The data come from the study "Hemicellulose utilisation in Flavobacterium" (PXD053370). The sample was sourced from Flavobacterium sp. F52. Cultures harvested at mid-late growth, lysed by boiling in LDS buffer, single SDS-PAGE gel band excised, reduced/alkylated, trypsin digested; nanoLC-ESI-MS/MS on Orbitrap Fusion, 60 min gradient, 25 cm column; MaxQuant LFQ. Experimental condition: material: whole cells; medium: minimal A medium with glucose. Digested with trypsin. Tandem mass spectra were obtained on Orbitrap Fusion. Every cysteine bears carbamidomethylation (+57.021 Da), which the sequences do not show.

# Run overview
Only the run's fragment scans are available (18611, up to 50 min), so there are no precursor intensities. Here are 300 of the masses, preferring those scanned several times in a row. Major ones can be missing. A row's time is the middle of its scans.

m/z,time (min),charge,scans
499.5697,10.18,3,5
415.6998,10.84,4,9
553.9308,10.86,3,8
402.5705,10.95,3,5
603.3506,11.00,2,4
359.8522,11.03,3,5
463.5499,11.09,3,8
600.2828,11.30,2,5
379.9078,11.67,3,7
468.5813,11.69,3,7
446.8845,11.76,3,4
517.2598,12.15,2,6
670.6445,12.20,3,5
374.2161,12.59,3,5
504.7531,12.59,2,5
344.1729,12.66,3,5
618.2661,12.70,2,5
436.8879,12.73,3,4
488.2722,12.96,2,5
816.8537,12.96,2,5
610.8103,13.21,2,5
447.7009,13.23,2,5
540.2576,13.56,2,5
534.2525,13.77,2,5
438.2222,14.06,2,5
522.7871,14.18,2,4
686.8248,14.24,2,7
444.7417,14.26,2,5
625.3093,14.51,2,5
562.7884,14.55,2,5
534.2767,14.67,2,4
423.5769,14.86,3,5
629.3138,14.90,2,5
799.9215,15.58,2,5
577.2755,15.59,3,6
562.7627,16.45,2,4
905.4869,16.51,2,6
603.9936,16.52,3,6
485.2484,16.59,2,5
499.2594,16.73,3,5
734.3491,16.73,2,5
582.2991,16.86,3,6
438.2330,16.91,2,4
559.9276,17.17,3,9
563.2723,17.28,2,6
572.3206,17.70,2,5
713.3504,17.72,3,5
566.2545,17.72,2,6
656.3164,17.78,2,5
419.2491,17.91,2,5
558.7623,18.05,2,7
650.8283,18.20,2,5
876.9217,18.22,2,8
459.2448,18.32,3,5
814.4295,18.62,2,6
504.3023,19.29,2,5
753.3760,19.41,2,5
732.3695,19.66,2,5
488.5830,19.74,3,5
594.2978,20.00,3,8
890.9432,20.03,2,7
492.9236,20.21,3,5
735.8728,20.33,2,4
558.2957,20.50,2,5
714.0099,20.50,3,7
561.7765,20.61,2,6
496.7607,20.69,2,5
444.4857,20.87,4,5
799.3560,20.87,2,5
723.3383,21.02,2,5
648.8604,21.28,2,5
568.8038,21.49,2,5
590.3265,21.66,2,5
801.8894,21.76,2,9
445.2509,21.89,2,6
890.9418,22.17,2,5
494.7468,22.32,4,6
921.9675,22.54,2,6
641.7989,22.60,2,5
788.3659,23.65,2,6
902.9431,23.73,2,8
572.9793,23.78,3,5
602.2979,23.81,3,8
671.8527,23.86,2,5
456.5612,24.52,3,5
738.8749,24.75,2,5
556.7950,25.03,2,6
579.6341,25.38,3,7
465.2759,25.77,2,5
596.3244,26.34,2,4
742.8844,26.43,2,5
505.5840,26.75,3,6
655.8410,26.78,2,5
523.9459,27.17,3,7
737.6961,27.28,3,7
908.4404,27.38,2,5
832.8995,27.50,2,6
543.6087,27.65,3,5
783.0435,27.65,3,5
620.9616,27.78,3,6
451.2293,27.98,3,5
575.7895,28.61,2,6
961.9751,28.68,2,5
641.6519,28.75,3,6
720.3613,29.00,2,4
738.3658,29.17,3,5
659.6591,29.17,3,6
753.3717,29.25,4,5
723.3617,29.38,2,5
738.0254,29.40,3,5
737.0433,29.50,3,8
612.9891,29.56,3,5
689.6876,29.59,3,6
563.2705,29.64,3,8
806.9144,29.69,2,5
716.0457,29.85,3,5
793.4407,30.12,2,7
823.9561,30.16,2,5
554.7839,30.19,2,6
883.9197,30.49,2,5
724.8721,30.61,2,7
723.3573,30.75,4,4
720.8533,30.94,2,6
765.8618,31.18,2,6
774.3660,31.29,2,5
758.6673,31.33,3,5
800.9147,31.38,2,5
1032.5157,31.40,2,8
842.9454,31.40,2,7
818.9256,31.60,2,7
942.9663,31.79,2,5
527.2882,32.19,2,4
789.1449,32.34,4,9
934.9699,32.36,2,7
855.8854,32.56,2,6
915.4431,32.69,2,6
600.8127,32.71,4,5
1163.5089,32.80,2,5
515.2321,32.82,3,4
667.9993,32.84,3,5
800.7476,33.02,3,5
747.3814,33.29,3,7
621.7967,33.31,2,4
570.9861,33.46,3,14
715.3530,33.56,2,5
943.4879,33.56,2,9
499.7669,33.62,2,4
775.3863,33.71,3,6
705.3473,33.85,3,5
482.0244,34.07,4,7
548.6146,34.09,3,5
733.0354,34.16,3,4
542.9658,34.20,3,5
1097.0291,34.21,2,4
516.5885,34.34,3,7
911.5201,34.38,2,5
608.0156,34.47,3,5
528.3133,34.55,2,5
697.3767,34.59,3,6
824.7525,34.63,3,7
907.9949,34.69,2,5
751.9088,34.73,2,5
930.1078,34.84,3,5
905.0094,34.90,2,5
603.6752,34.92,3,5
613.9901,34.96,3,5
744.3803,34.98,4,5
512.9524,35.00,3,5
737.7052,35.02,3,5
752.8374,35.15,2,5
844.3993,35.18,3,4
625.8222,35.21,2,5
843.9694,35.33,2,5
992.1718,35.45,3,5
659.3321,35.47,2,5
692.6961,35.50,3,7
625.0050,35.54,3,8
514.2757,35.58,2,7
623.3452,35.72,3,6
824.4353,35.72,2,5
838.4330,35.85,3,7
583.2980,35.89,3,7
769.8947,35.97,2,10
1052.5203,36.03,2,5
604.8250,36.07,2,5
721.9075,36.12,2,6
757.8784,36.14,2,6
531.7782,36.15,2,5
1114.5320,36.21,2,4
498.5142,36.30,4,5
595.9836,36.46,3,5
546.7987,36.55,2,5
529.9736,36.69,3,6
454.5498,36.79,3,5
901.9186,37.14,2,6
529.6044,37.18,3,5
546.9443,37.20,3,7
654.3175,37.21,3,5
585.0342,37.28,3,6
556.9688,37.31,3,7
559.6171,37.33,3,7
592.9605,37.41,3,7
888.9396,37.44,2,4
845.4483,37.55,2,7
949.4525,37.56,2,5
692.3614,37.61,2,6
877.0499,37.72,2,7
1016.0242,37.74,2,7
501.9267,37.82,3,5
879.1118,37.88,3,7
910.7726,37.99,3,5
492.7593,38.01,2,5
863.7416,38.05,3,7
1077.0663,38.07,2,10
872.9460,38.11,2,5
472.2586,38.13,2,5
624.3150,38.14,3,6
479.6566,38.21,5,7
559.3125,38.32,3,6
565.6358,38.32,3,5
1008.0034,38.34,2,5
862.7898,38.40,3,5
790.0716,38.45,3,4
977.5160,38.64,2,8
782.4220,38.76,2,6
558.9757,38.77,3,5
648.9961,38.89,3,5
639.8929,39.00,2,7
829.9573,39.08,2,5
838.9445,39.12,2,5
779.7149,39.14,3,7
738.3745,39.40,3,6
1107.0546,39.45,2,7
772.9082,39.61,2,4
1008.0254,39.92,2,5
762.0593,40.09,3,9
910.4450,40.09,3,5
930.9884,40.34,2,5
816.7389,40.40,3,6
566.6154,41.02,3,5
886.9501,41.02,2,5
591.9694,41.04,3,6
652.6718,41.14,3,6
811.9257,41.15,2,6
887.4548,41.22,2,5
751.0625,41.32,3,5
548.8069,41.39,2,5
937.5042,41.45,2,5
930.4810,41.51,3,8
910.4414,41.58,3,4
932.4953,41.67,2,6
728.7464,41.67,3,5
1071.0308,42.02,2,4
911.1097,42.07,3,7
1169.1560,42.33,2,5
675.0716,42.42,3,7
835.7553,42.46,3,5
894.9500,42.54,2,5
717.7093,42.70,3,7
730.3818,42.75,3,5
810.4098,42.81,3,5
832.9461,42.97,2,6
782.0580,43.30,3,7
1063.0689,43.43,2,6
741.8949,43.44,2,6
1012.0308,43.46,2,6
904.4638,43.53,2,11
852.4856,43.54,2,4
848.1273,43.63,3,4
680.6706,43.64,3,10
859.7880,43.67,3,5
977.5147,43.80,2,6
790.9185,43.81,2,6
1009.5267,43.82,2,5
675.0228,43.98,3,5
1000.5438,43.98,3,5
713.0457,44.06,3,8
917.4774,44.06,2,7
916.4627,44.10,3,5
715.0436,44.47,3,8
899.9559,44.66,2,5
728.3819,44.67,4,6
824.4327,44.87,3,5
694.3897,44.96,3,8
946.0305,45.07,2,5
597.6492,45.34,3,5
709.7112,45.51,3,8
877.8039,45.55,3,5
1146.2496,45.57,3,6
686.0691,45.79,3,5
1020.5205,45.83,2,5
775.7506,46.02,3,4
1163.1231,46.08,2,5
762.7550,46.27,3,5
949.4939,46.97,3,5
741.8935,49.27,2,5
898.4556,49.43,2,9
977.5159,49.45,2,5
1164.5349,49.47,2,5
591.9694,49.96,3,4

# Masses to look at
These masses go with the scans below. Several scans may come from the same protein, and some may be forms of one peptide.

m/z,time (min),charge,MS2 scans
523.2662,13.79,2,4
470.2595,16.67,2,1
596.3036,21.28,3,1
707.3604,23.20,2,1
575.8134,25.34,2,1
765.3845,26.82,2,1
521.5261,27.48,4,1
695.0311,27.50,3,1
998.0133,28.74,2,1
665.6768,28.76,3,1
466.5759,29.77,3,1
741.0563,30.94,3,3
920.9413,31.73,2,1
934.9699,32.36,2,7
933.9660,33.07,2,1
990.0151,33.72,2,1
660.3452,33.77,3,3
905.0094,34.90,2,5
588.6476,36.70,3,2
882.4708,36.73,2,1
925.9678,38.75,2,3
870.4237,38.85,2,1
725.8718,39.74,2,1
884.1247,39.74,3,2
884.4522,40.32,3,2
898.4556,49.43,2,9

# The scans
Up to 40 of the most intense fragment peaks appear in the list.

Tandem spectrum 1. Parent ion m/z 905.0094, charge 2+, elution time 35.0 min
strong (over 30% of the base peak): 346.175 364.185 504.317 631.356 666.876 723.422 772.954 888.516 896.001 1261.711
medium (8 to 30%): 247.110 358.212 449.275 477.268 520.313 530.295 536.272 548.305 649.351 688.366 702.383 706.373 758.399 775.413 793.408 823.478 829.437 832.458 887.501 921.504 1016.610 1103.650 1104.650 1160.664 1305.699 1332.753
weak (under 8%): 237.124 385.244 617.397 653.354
Annotated peaks:
ion	m/z
y4	504.317
y5	617.397
y8	888.516
y9	1016.610
y10	1103.650
y11	1160.664
y12	1261.711
y12++	631.356
y13	1332.753
y13++	666.876
y14++	723.422
y15++	772.954
y16++	823.478
b3	364.185
b4	477.268
b5	548.305
b6	649.351
b7	706.373
b8	793.408
b9	921.504
b13	1305.699
b13++	653.354
b15++	775.413
b2-H2O	247.110
b3-H2O	346.175
b5-H2O	530.295
b7-H2O	688.366
a2	237.124
a4	449.275
a5	520.313
precursor-H2O++	896.001
internal LPF	358.212
internal TVIA	385.244
y10 isotope	1104.650
ID: YTVIATGSKPSSLPFIK - 0.99
From: Dihydrolipoyl dehydrogenase (SAMN02927916_1780, A0ABY0LPA3, Flavobacterium anhuiense)

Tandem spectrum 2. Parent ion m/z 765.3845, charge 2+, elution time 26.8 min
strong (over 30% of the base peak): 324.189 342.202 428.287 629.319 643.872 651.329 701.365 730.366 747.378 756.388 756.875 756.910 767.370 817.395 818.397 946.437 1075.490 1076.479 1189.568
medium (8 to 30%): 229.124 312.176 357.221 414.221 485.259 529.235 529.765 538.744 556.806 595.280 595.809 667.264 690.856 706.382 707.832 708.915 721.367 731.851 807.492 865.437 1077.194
Annotated peaks:
ion	m/z
y2	312.176
y5	629.319
y6	730.366
y7	817.395
y8	946.437
y9	1075.490
y11++	651.329
b3	342.202
y9-H2O++	529.235
b3-H2O	324.189
precursor-H2O++	756.388
precursor-NH3++	756.875
internal LIEE	485.259
ID: EVLIEESTSMVHR - 0.99
From: TetR family regulatory protein (BB050_01367, A0AAC9D124, Flavobacterium anhuiense)

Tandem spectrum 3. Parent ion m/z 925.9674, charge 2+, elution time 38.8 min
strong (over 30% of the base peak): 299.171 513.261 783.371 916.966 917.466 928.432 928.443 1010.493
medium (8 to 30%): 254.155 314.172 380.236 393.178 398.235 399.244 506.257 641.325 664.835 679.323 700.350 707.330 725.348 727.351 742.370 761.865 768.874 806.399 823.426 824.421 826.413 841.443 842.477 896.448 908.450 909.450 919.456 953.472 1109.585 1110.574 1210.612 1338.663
Annotated peaks:
ion	m/z
y3	393.178
y4	506.257
y6	783.371
y7	896.448
y8	953.472
y9	1010.493
y10	1109.585
y11	1210.612
y12	1338.663
y13++	727.351
y15++	826.413
b3	299.171
b4	398.235
b5	513.261
b6	641.325
b7	742.370
b8	841.443
b4-H2O	380.236
b7-NH3	725.348
b8-H2O	823.426
b8-NH3	824.421
precursor-H2O++	916.966
precursor-NH3++	917.466
internal VVD	314.172
ID: QAVVDQTVGGINYLMDK - 0.99
From: Dihydrolipoyl dehydrogenase (SAMN02927916_1780, A0ABY0LPA3, Flavobacterium anhuiense)

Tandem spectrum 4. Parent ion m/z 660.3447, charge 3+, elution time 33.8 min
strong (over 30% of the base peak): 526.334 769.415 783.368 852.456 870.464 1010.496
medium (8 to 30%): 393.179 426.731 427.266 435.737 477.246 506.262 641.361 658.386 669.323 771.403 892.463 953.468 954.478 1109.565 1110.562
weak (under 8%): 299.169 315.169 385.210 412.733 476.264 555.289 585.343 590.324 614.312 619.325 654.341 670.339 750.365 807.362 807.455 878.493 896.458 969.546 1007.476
Relative to scan 3, this peptide measures about 128.09 Da heavier. Shared peaks include that scan's y3, y4, y6, y7, y8, y9 and y10. Shifted by that mass: that scan's b3 to 427.266 (b4 here), b4 to 526.334 (b5 here), b5 to 641.361 (b6 here), b6 to 769.415 (b7 here), b7 to 870.464 (b8 here).
Annotated peaks:
ion	m/z
y3	393.179
y4	506.262
y5	669.323
y6	783.368
y7	896.458
y8	953.468
y8++	477.246
y9	1010.496
y10	1109.565
y10++	555.289
b4	427.266
b5	526.334
b6	641.361
b7	769.415
b7++	385.210
b8	870.464
b8++	435.737
b9	969.546
b8-H2O	852.456
b8-H2O++	426.731
b9-H2O++	476.264
b12-NH3++	590.324
precursor-H2O+++	654.341
internal QAV	299.169
y10 isotope	1110.562
ID: KQAVVDQTVGGINYLMDK - 0.99
From: Dihydrolipoyl dehydrogenase (SAMN02927916_1780, A0ABY0LPA3, Flavobacterium anhuiense)

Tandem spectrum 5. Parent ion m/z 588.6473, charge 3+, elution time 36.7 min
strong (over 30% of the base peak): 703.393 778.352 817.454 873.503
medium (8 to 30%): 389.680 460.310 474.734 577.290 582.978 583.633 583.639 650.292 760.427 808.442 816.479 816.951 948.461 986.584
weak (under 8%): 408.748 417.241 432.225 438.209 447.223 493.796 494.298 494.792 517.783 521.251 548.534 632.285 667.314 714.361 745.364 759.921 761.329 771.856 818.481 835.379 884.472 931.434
Annotated peaks:
ion	m/z
y4	460.310
y6	703.393
y7	816.479
y7++	408.748
y8	873.503
y9	986.584
y9++	493.796
y13++	759.921
y14++	816.951
b4	521.251
b5	650.292
b6	778.352
b6++	389.680
b8	948.461
b8++	474.734
y14-NH3++	808.442
b5-H2O	632.285
b6-NH3	761.329
b8-NH3	931.434
precursor-NH3+++	582.978
y9++ isotope	494.298
y14++ isotope	817.454
ID: MNKFEQLGLNESLLK - 0.99
From: RNA helicase (NU08_3652, A0A444VUI3, Flavobacterium anhuiense)

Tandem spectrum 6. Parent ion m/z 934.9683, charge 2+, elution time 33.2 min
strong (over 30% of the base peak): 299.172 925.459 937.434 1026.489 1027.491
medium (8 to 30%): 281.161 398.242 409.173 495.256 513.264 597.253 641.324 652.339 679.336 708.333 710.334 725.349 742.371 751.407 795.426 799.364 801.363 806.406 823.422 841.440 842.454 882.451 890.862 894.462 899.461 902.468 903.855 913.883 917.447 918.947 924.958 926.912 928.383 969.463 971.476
Annotated peaks:
ion	m/z
y3	409.173
y6	799.364
y8	969.463
y9	1026.489
b3	299.172
b4	398.242
b5	513.264
b6	641.324
b7	742.371
b8	841.440
b3-H2O	281.161
b5-H2O	495.256
b7-NH3	725.349
b8-H2O	823.422
precursor-H2O++	924.958
precursor-NH3++	925.459
y9 isotope	1027.491
ID: QAVVDQTVGGINYLM(+15.99)DK at M+2 - 0.99
From: Dihydrolipoyl dehydrogenase (SAMN02927916_1780, A0ABY0LPA3, Flavobacterium anhuiense)

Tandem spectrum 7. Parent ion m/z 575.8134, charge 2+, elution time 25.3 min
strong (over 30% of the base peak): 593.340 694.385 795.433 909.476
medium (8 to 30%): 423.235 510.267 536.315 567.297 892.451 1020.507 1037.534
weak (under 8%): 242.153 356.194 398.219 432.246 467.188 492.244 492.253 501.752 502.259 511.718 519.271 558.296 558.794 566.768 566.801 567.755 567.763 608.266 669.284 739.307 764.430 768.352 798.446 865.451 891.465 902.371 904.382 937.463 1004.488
Annotated peaks:
ion	m/z
y3	423.235
y4	536.315
y5	593.340
y6	694.385
y7	795.433
y7++	398.219
y8	909.476
y9	1037.534
y9++	519.271
b2	242.153
b3	356.194
b5	558.296
y8-H2O	891.465
y8-NH3	892.451
y9-NH3	1020.507
y9-H2O++	510.267
precursor-H2O++	566.801
precursor-NH3++	567.297
ID: IQNTTGLFTR - 0.99
From: Chloramphenicol O-acetyltransferase type A (SAMN02927916_1024, A0ABY0LCG5, Flavobacterium anhuiense)

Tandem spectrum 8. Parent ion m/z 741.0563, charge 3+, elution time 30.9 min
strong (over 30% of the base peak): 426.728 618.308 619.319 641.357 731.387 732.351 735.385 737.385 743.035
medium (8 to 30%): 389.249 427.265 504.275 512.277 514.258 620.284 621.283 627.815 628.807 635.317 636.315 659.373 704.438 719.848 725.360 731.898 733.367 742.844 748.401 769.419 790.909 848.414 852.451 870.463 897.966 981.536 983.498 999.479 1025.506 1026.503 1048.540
Against scan 4, the neutral mass is about 242.13 Da heavier. Recurring here: scan 4's b4, b6, b7 and b8. Shifted by that mass: scan 4's y3 to 635.317 (y5 here), y4 to 748.401 (y6 here), y6 to 1025.506 (y8 here).
Annotated peaks:
ion	m/z
y3	389.249
y4	504.275
y5	635.317
y6	748.401
y8	1025.506
y14++	790.909
y15++	848.414
b4	427.265
b6	641.357
b7	769.419
b8	870.463
b14++	737.385
y11-NH3++	618.308
b8-H2O	852.451
b8-H2O++	426.728
precursor-NH3+++	735.385
y8 isotope	1026.503
ID: KQAVVDQTVGGINYLMDKNK - 0.99
From: Dihydrolipoyl dehydrogenase (SAMN02927916_1780, A0ABY0LPA3, Flavobacterium anhuiense)

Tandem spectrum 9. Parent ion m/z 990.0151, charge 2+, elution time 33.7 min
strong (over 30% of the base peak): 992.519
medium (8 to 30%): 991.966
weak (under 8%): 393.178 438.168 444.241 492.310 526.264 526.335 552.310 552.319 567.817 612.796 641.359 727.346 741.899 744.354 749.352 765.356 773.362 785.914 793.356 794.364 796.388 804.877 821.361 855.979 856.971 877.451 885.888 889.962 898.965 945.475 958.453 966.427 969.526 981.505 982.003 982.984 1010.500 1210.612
The same neutral mass as scan 4, in a different charge state and at about the same time. Shared peaks include that scan's b5, b6, b9, y3 and y9.
Annotated peaks:
ion	m/z
y3	393.178
y9	1010.500
y11	1210.612
y13++	727.346
b5	526.335
b6	641.359
b9	969.526
y6-H2O	765.356
precursor-NH3++	981.505
precursor-NH3++ isotope	982.003
ID: KQAVVDQTVGGINYLMDK - 0.90
From: Dihydrolipoyl dehydrogenase (SAMN02927916_1780, A0ABY0LPA3, Flavobacterium anhuiense)

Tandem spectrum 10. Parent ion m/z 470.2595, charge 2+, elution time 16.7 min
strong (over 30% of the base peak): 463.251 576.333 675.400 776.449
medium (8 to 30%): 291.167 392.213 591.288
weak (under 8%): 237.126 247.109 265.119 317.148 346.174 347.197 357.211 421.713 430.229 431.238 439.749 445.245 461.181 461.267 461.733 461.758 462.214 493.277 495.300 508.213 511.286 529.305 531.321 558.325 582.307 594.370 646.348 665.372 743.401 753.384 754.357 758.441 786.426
Against scan 1, the neutral mass is about 869.50 Da lighter. Moved by the same mass: that scan's y11 to 291.167 (y3 here), y12 to 392.213 (y4 here), y13 to 463.251 (y5 here).
Annotated peaks:
ion	m/z
y3	291.167
y4	392.213
y5	463.251
y6	576.333
y7	675.400
y8	776.449
b2	265.119
y5-H2O	445.245
y6-H2O	558.325
y8-H2O	758.441
b2-H2O	247.109
b3-H2O	346.174
a2	237.126
ID: YTVIATGSK - 0.99
From: Dihydrolipoyl dehydrogenase (SAMN02927916_1780, A0ABY0LPA3, Flavobacterium anhuiense)

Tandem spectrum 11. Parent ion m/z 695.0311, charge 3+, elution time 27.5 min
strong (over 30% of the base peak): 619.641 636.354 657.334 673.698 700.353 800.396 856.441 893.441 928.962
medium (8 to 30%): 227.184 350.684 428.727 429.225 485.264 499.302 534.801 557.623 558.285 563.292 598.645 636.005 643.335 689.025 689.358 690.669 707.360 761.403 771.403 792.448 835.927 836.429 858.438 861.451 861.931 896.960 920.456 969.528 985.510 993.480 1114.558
Annotated peaks:
ion	m/z
y5	563.292
y6	700.353
y6++	350.684
y8	856.441
y8++	428.727
y9	969.528
y9++	485.264
y10++	534.801
y13++	707.360
y14++	771.403
y15++	835.927
y16++	893.441
y17++	928.962
y17+++	619.641
y18++	985.510
y18+++	657.334
b10	1114.558
y6-CH4SO	636.354
y8-CH4SO	792.448
y17-CH4SO++	896.960
y17-NH3++	920.456
precursor-CH4SO+++	673.698
precursor-H2O+++	689.025
precursor-NH3+++	689.358
y15++ isotope	836.429
ID: ILADEKTDEVLGVHM(+15.99)IGAR - 0.99
From: Dihydrolipoyl dehydrogenase (SAMN02927916_1780, A0ABY0LPA3, Flavobacterium anhuiense)

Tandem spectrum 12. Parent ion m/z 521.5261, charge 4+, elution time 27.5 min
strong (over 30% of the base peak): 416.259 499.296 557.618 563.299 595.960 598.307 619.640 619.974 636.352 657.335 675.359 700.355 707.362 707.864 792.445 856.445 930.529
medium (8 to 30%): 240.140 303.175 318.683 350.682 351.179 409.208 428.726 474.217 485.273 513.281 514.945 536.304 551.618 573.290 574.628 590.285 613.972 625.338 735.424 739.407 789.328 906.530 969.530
The same neutral mass as scan 11, in a different charge state and at about the same time. The peaks in common include scan 11's y6++, y8, y8++, y9, y9++, y13++, y17+++ and y18+++.
Annotated peaks:
ion	m/z
y3	303.175
y4	416.259
y5	563.299
y6	700.355
y6++	350.682
y8	856.445
y8++	428.726
y9	969.530
y9++	485.273
y13++	707.362
y15+++	557.618
y16+++	595.960
y17+++	619.640
y18+++	657.335
y5-CH4SO	499.296
y6-CH4SO	636.352
y6-CH4SO++	318.683
y7-CH4SO	735.424
y8-CH4SO	792.445
y13-CH4SO++	675.359
internal DEKT	474.217
y17+++ isotope	619.974
y13++ isotope	707.864
ID: ILADEKTDEVLGVHM(+15.99)IGAR - 0.99
From: Dihydrolipoyl dehydrogenase (SAMN02927916_1780, A0ABY0LPA3, Flavobacterium anhuiense)

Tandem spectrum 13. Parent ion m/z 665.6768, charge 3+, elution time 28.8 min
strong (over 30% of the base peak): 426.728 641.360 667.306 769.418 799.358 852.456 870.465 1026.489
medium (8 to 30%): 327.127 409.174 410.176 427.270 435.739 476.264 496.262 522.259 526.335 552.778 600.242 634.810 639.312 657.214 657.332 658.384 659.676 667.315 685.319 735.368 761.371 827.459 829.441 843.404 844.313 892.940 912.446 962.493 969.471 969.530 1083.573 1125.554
Relative to scan 9, the neutral mass is about 15.99 Da heavier. Shared peaks include that scan's b5, b6 and b9. Shifted by that mass: that scan's y3 to 409.174, y9 to 1026.489.
Annotated peaks:
ion	m/z
y3	409.174
y4	522.259
y5	685.319
y6	799.358
y7	912.446
y8	969.471
y9	1026.489
y10	1125.554
b4	427.270
b5	526.335
b6	641.360
b7	769.418
b8	870.465
b8++	435.739
b9	969.530
b11	1083.573
y5-H2O	667.315
y6-CH4SO	735.368
y9-CH4SO	962.493
b8-H2O	852.456
b8-H2O++	426.728
b9-H2O++	476.264
precursor-H2O+++	659.676
ID: KQAVVDQTVGGINYLM(+15.99)DK - 0.99
From: Dihydrolipoyl dehydrogenase (SAMN02927916_1780, A0ABY0LPA3, Flavobacterium anhuiense)

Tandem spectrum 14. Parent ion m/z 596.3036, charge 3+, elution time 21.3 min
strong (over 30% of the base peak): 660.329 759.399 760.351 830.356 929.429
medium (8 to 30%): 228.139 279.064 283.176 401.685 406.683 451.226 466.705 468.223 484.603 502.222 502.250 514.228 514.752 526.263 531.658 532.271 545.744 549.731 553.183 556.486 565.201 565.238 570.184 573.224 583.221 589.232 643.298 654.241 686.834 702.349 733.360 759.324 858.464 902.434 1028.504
Annotated peaks:
ion	m/z
y5	532.271
y6	660.329
y7	759.399
y8	858.464
b7	759.324
b8	830.356
b9	929.429
b10	1028.504
b10++	514.752
y6-NH3	643.298
b8-H2O++	406.683
ID: SVERN(+0.98)GDAVVVQAENAK - 0.80
From: Dihydrolipoyl dehydrogenase (SAMN02927916_1780, A0ABY0LPA3, Flavobacterium anhuiense), if the peptide is right

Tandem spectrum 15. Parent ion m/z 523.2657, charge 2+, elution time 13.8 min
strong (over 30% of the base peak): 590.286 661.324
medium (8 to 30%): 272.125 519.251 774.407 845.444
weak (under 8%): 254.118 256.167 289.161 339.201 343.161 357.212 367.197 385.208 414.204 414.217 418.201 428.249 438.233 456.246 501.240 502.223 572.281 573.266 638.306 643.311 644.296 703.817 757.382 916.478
Annotated peaks:
ion	m/z
y2	289.161
y3	418.201
y4	519.251
y5	590.286
y6	661.324
y7	774.407
y8	845.444
y9	916.478
b3	272.125
b4	385.208
b5	456.246
y4-H2O	501.240
y4-NH3	502.223
y5-H2O	572.281
y5-NH3	573.266
y6-H2O	643.311
y6-NH3	644.296
y8-H2O++	414.217
b4-H2O	367.197
b5-H2O	438.233
a4	357.212
a5	428.249
internal AAL	256.167
ID: EAALAATENR - 0.99
From: Dihydrolipoyl dehydrogenase (SAMN02927916_1780, A0ABY0LPA3, Flavobacterium anhuiense)

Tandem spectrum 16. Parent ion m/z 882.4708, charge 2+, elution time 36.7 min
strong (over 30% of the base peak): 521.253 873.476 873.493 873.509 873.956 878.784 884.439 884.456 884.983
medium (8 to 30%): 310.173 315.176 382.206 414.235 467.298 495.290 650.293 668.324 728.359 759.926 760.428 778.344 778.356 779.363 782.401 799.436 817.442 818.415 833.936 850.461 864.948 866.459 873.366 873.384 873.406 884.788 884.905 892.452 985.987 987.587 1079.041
Same neutral mass as scan 5, in a different charge state and at about the same time. Recurring here: that scan's b4, b5, b6, y8 and y13++.
Annotated peaks:
ion	m/z
y8	873.509
y13++	759.926
b4	521.253
b5	650.293
b6	778.356
precursor-H2O++	873.476
precursor-NH3++	873.956
y13++ isotope	760.428
ID: MNKFEQLGLNESLLK - 0.90
From: RNA helicase (NU08_3652, A0A444VUI3, Flavobacterium anhuiense)

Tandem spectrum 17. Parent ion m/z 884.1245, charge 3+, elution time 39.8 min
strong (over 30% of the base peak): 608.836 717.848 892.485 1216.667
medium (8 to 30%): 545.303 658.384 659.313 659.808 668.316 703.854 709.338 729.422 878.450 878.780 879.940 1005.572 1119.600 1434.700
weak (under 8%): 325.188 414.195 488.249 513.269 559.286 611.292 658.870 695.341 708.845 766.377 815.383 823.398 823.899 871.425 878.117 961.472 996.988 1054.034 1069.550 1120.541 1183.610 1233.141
Annotated peaks:
ion	m/z
y5	545.303
y6	658.384
y7	729.422
y8	892.485
y9	1005.572
y11	1216.667
y11++	608.836
y19++	1069.550
y21++	1183.610
y22++	1233.141
b4	414.195
b5	513.269
b10	1120.541
b11++	611.292
b12++	668.316
b13	1434.700
b13++	717.848
b14++	766.377
b15++	823.398
b16++	879.940
b17++	961.472
b18++	996.988
b12-H2O++	659.313
b12-NH3++	659.808
b13-H2O++	708.845
b13-NH3++	709.338
b16-NH3++	871.425
precursor-H2O+++	878.117
precursor-NH3+++	878.450
internal PNI	325.188
internal PNIY	488.249
internal PNIYA	559.286
b15++ isotope	823.899
precursor-NH3+++ isotope	878.780
ID: GQVEVNDHLQTNVPNIYAIGDVVR - 0.99
From: Dihydrolipoyl dehydrogenase (SAMN02927916_1780, A0ABY0LPA3, Flavobacterium anhuiense)

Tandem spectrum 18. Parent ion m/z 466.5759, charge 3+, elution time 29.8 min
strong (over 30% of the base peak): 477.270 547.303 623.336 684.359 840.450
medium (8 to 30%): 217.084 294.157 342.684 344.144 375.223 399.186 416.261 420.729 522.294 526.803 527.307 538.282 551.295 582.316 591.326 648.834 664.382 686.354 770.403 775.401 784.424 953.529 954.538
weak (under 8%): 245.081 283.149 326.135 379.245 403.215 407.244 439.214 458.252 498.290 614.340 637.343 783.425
Annotated peaks:
ion	m/z
y4	416.261
y5	547.303
y6	684.359
y6++	342.684
y7	783.425
y8	840.450
y8++	420.729
y9	953.529
y9++	477.270
y10++	526.803
y11++	591.326
y12++	648.834
b2	217.084
y11-H2O++	582.316
internal GVH	294.157
internal DEV-H2O	326.135
internal DEV	344.144
internal HMIG	439.214
y10++ isotope	527.307
ID: TDEVLGVHMIGAR - 0.99
From: Dihydrolipoyl dehydrogenase (SAMN02927916_1780, A0ABY0LPA3, Flavobacterium anhuiense)

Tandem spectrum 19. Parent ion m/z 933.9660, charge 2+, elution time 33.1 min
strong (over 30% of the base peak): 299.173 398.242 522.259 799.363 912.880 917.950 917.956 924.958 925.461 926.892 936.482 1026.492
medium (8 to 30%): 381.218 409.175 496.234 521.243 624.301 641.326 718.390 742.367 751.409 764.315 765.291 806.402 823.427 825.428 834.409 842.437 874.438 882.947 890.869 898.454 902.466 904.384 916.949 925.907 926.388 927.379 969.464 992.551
Relative to scan 3, this peptide measures about 16.00 Da heavier. Recurring here: that scan's b3, b4, b6 and b7. Moved by the same mass: scan 3's y3 to 409.175, y4 to 522.259, y6 to 799.363, y8 to 969.464, y9 to 1026.492.
Annotated peaks:
ion	m/z
y3	409.175
y4	522.259
y6	799.363
y8	969.464
y9	1026.492
y15++	834.409
b3	299.173
b4	398.242
b6	641.326
b7	742.367
b9	898.454
y15-H2O++	825.428
b4-NH3	381.218
b5-NH3	496.234
b6-NH3	624.301
b8-H2O	823.427
precursor-H2O++	924.958
precursor-NH3++	925.461
ID: QAVVDQTVGGINYLM(+15.99)DK - 0.99
From: Dihydrolipoyl dehydrogenase (SAMN02927916_1780, A0ABY0LPA3, Flavobacterium anhuiense)

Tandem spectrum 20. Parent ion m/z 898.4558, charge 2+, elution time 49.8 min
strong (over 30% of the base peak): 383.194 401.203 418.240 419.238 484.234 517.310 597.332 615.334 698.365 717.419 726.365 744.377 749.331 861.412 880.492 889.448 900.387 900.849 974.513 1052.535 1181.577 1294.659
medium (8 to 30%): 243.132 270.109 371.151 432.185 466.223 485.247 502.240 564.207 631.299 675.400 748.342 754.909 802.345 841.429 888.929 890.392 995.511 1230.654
Annotated peaks:
ion	m/z
y4	418.240
y5	517.310
y7	717.419
y8	880.492
y9	995.511
y10	1052.535
y11	1181.577
y12	1294.659
y13++	698.365
y14++	754.909
b4	401.203
b6	615.334
b7	744.377
b3-H2O	270.109
b4-H2O	383.194
b5-H2O	484.234
b7-H2O	726.365
precursor-H2O++	889.448
internal LE	243.132
ID: GETITLEGDYSLVSVGR - 0.99
From: Dihydrolipoyl dehydrogenase (SAMN02927916_1780, A0ABY0LPA3, Flavobacterium anhuiense)

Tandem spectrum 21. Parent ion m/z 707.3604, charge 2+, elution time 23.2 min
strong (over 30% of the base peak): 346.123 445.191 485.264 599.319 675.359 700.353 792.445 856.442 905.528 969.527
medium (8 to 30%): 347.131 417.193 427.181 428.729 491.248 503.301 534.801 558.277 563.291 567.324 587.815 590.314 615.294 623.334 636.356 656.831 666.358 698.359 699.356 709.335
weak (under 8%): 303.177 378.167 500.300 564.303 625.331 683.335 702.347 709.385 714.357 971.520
Relative to scan 18, the neutral mass is about 16.00 Da heavier. Shifted by that mass, divided by the ion's charge: scan 18's y5 to 563.291, y6 to 700.353, y8 to 856.442, y8++ to 428.729, y9 to 969.527.
Annotated peaks:
ion	m/z
y3	303.177
y5	563.291
y6	700.353
y8	856.442
y8++	428.729
y9	969.527
y9++	485.264
y10++	534.801
y11++	599.319
y12++	656.831
b3	346.123
b4	445.191
b5	558.277
b6	615.294
b7	714.357
y6-CH4SO	636.356
y6-NH3	683.335
y8-CH4SO	792.445
y9-CH4SO	905.528
y11-CH4SO++	567.324
y11-H2O++	590.314
b4-H2O	427.181
a4	417.193
precursor-CH4SO++	675.359
precursor-H2O++	698.359
ID: TDEVLGVHM(+15.99)IGAR - 0.99
From: Dihydrolipoyl dehydrogenase (SAMN02927916_1780, A0ABY0LPA3, Flavobacterium anhuiense)

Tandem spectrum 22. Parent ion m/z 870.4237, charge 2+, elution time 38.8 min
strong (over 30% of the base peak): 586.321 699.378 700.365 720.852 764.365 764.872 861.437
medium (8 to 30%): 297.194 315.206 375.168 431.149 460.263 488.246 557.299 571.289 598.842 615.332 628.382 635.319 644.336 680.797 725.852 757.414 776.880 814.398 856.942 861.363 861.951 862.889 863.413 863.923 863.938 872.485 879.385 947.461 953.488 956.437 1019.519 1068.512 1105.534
Annotated peaks:
ion	m/z
y6	699.378
y8	947.461
y10	1105.534
b3	375.168
b4	488.246
b5	635.319
ID: STWLFSATM(+15.99)PQEVAR - 0.90
From: RNA helicase (NU08_3652, A0A444VUI3, Flavobacterium anhuiense)

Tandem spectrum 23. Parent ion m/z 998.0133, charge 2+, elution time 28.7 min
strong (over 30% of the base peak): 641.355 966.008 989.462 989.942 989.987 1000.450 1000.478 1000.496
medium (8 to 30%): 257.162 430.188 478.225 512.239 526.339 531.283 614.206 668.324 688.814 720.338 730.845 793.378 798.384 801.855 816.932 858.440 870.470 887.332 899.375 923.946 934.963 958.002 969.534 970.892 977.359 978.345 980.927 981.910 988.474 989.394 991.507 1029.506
Same neutral mass as scan 13, at another charge and at about the same time. Recurring here: scan 13's b5, b6, b8 and b9.
Annotated peaks:
ion	m/z
b2	257.162
b5	526.339
b6	641.355
b8	870.470
b9	969.534
b16-H2O++	858.440
ID: KQAVVDQTVGGINYLM(+15.99)DK - 0.90
From: Dihydrolipoyl dehydrogenase (SAMN02927916_1780, A0ABY0LPA3, Flavobacterium anhuiense)

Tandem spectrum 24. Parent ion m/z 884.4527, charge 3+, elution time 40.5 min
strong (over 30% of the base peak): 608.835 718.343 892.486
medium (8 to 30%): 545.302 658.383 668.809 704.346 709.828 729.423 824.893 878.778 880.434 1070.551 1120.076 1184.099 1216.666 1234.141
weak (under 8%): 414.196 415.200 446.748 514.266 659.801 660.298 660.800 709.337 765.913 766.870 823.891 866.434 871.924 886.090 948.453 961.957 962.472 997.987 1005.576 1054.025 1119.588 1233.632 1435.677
Compared with scan 17, the neutral mass is about 0.98 Da heavier. Shared peaks include scan 17's b4, y5, y6, y7, y8, y9, y11 and y11++. Shifted by that mass, divided by the ion's charge: that scan's b12++ to 668.809, b13 to 1435.677, b13++ to 718.343, b14++ to 766.870, b15++ to 823.891.
Annotated peaks:
ion	m/z
y5	545.302
y6	658.383
y7	729.423
y8	892.486
y8++	446.748
y9	1005.576
y11	1216.666
y11++	608.835
y14++	765.913
y21++	1184.099
y22++	1233.632
b4	414.196
b12++	668.809
b13	1435.677
b13++	718.343
b14++	766.870
b15++	823.891
b16++	880.434
b17++	961.957
b19++	1054.025
b12-H2O++	659.801
b12-NH3++	660.298
b13-H2O++	709.337
b13-NH3++	709.828
b16-NH3++	871.924
precursor-NH3+++	878.778
y22++ isotope	1234.141
ID: GQVEVN(+0.98)DHLQTNVPNIYAIGDVVR - 0.60; or GQVEVNDHLQ(+0.98)TNVPNIYAIGDVVR - 0.20; or GQVEVNDHLQTN(+0.98)VPNIYAIGDVVR - 0.10
Positional isomers that this scan does not fully resolve.
From: Dihydrolipoyl dehydrogenase (SAMN02927916_1780, A0ABY0LPA3, Flavobacterium anhuiense)

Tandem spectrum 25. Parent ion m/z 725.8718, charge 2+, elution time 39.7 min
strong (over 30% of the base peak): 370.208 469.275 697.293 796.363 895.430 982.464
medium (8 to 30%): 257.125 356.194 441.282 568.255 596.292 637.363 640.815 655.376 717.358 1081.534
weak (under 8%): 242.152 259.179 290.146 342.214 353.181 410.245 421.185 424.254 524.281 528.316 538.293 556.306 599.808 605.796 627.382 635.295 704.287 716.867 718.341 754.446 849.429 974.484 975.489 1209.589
Annotated peaks:
ion	m/z
y2	290.146
y3	421.185
y4	568.255
y5	697.293
y6	796.363
y7	895.430
y8	982.464
y9	1081.534
y10	1209.589
y11++	640.815
b3	242.152
b4	370.208
b5	469.275
b6	556.306
b7	655.376
b8	754.446
y10-H2O++	596.292
b4-NH3	353.181
b6-H2O	538.293
b7-H2O	637.363
a4	342.214
a5	441.282
a6	528.316
a7	627.382
precursor-H2O++	716.867
precursor-NH3++	717.358
internal GAQ	257.125
internal GAQV	356.194
ID: LGAQVSVVEFMDR - 0.99
From: Dihydrolipoyl dehydrogenase (SAMN02927916_1780, A0ABY0LPA3, Flavobacterium anhuiense)

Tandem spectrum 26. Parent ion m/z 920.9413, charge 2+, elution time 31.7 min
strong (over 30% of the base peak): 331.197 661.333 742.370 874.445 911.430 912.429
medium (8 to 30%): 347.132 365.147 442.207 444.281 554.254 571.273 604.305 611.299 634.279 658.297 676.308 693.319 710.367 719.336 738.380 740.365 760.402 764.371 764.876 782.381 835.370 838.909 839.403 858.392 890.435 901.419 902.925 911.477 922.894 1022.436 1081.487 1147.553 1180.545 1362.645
Annotated peaks:
ion	m/z
y3	331.197
y4	444.281
y5	604.305
y6	661.333
y7	760.402
y8	874.445
y10	1147.553
y13	1362.645
y16++	838.909
b3	365.147
b7	693.319
b3-H2O	347.132
precursor-H2O++	911.430
ID: YNSLGGTCLNVGCIPSK at M+1 - 0.90
From: Dihydrolipoyl dehydrogenase (SAMN02927916_1780, A0ABY0LPA3, Flavobacterium anhuiense)

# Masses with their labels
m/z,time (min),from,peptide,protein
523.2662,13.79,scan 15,EAALAATENR,Dihydrolipoyl dehydrogenase (A0ABY0LPA3)
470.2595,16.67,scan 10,YTVIATGSK,Dihydrolipoyl dehydrogenase (A0ABY0LPA3)
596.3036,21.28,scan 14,SVERN(+0.98)GDAVVVQAENAK (uncertain),"Dihydrolipoyl dehydrogenase (A0ABY0LPA3), if the peptide is right"
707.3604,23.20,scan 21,TDEVLGVHM(+15.99)IGAR,Dihydrolipoyl dehydrogenase (A0ABY0LPA3)
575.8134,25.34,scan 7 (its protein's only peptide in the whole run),IQNTTGLFTR,Chloramphenicol O-acetyltransferase type A (A0ABY0LCG5) (rests on one peptide)
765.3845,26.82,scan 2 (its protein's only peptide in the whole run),EVLIEESTSMVHR,TetR family regulatory protein (A0AAC9D124) (rests on one peptide)
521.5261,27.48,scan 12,ILADEKTDEVLGVHM(+15.99)IGAR,Dihydrolipoyl dehydrogenase (A0ABY0LPA3)
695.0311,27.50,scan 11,ILADEKTDEVLGVHM(+15.99)IGAR,Dihydrolipoyl dehydrogenase (A0ABY0LPA3)
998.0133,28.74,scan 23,KQAVVDQTVGGINYLM(+15.99)DK,Dihydrolipoyl dehydrogenase (A0ABY0LPA3)
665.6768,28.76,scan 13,KQAVVDQTVGGINYLM(+15.99)DK,Dihydrolipoyl dehydrogenase (A0ABY0LPA3)
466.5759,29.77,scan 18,TDEVLGVHMIGAR,Dihydrolipoyl dehydrogenase (A0ABY0LPA3)
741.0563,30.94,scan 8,KQAVVDQTVGGINYLMDKNK,Dihydrolipoyl dehydrogenase (A0ABY0LPA3)
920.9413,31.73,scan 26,YNSLGGTCLNVGCIPSK at M+1,Dihydrolipoyl dehydrogenase (A0ABY0LPA3)
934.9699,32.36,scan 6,QAVVDQTVGGINYLM(+15.99)DK at M+2,Dihydrolipoyl dehydrogenase (A0ABY0LPA3)
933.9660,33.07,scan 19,QAVVDQTVGGINYLM(+15.99)DK,Dihydrolipoyl dehydrogenase (A0ABY0LPA3)
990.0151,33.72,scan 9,KQAVVDQTVGGINYLMDK,Dihydrolipoyl dehydrogenase (A0ABY0LPA3)
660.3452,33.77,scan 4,KQAVVDQTVGGINYLMDK,Dihydrolipoyl dehydrogenase (A0ABY0LPA3)
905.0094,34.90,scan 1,YTVIATGSKPSSLPFIK,Dihydrolipoyl dehydrogenase (A0ABY0LPA3)
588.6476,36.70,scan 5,MNKFEQLGLNESLLK,RNA helicase (A0A444VUI3)
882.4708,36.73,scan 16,MNKFEQLGLNESLLK,RNA helicase (A0A444VUI3)
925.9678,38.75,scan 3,QAVVDQTVGGINYLMDK,Dihydrolipoyl dehydrogenase (A0ABY0LPA3)
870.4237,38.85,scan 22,STWLFSATM(+15.99)PQEVAR,RNA helicase (A0A444VUI3)
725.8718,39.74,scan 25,LGAQVSVVEFMDR,Dihydrolipoyl dehydrogenase (A0ABY0LPA3)
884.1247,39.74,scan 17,GQVEVNDHLQTNVPNIYAIGDVVR,Dihydrolipoyl dehydrogenase (A0ABY0LPA3)
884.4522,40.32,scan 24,GQVEVN(+0.98)DHLQTNVPNIYAIGDVVR (site uncertain),Dihydrolipoyl dehydrogenase (A0ABY0LPA3)
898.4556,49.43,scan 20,GETITLEGDYSLVSVGR,Dihydrolipoyl dehydrogenase (A0ABY0LPA3)

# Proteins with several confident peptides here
- Scans 1, 3, 4, 6, 8, 9, 10, 11, 12, 13, 15, 17, 18, 19, 20, 21, 23, 24, 25 and 26: 12 peptides of Dihydrolipoyl dehydrogenase (SAMN02927916_1780, A0ABY0LPA3, Flavobacterium anhuiense). These scans cover residues 35-51, 88-107, 139-155, 196-208, 257-273, 293-316, 399-417 and 454-463 of its 467 residues. Scan 14 may belong here too.
- Scans 5, 16 and 22: 2 peptides of RNA helicase (NU08_3652, A0A444VUI3, Flavobacterium anhuiense). These scans cover residues 1-15 and 179-193 of its 638 residues.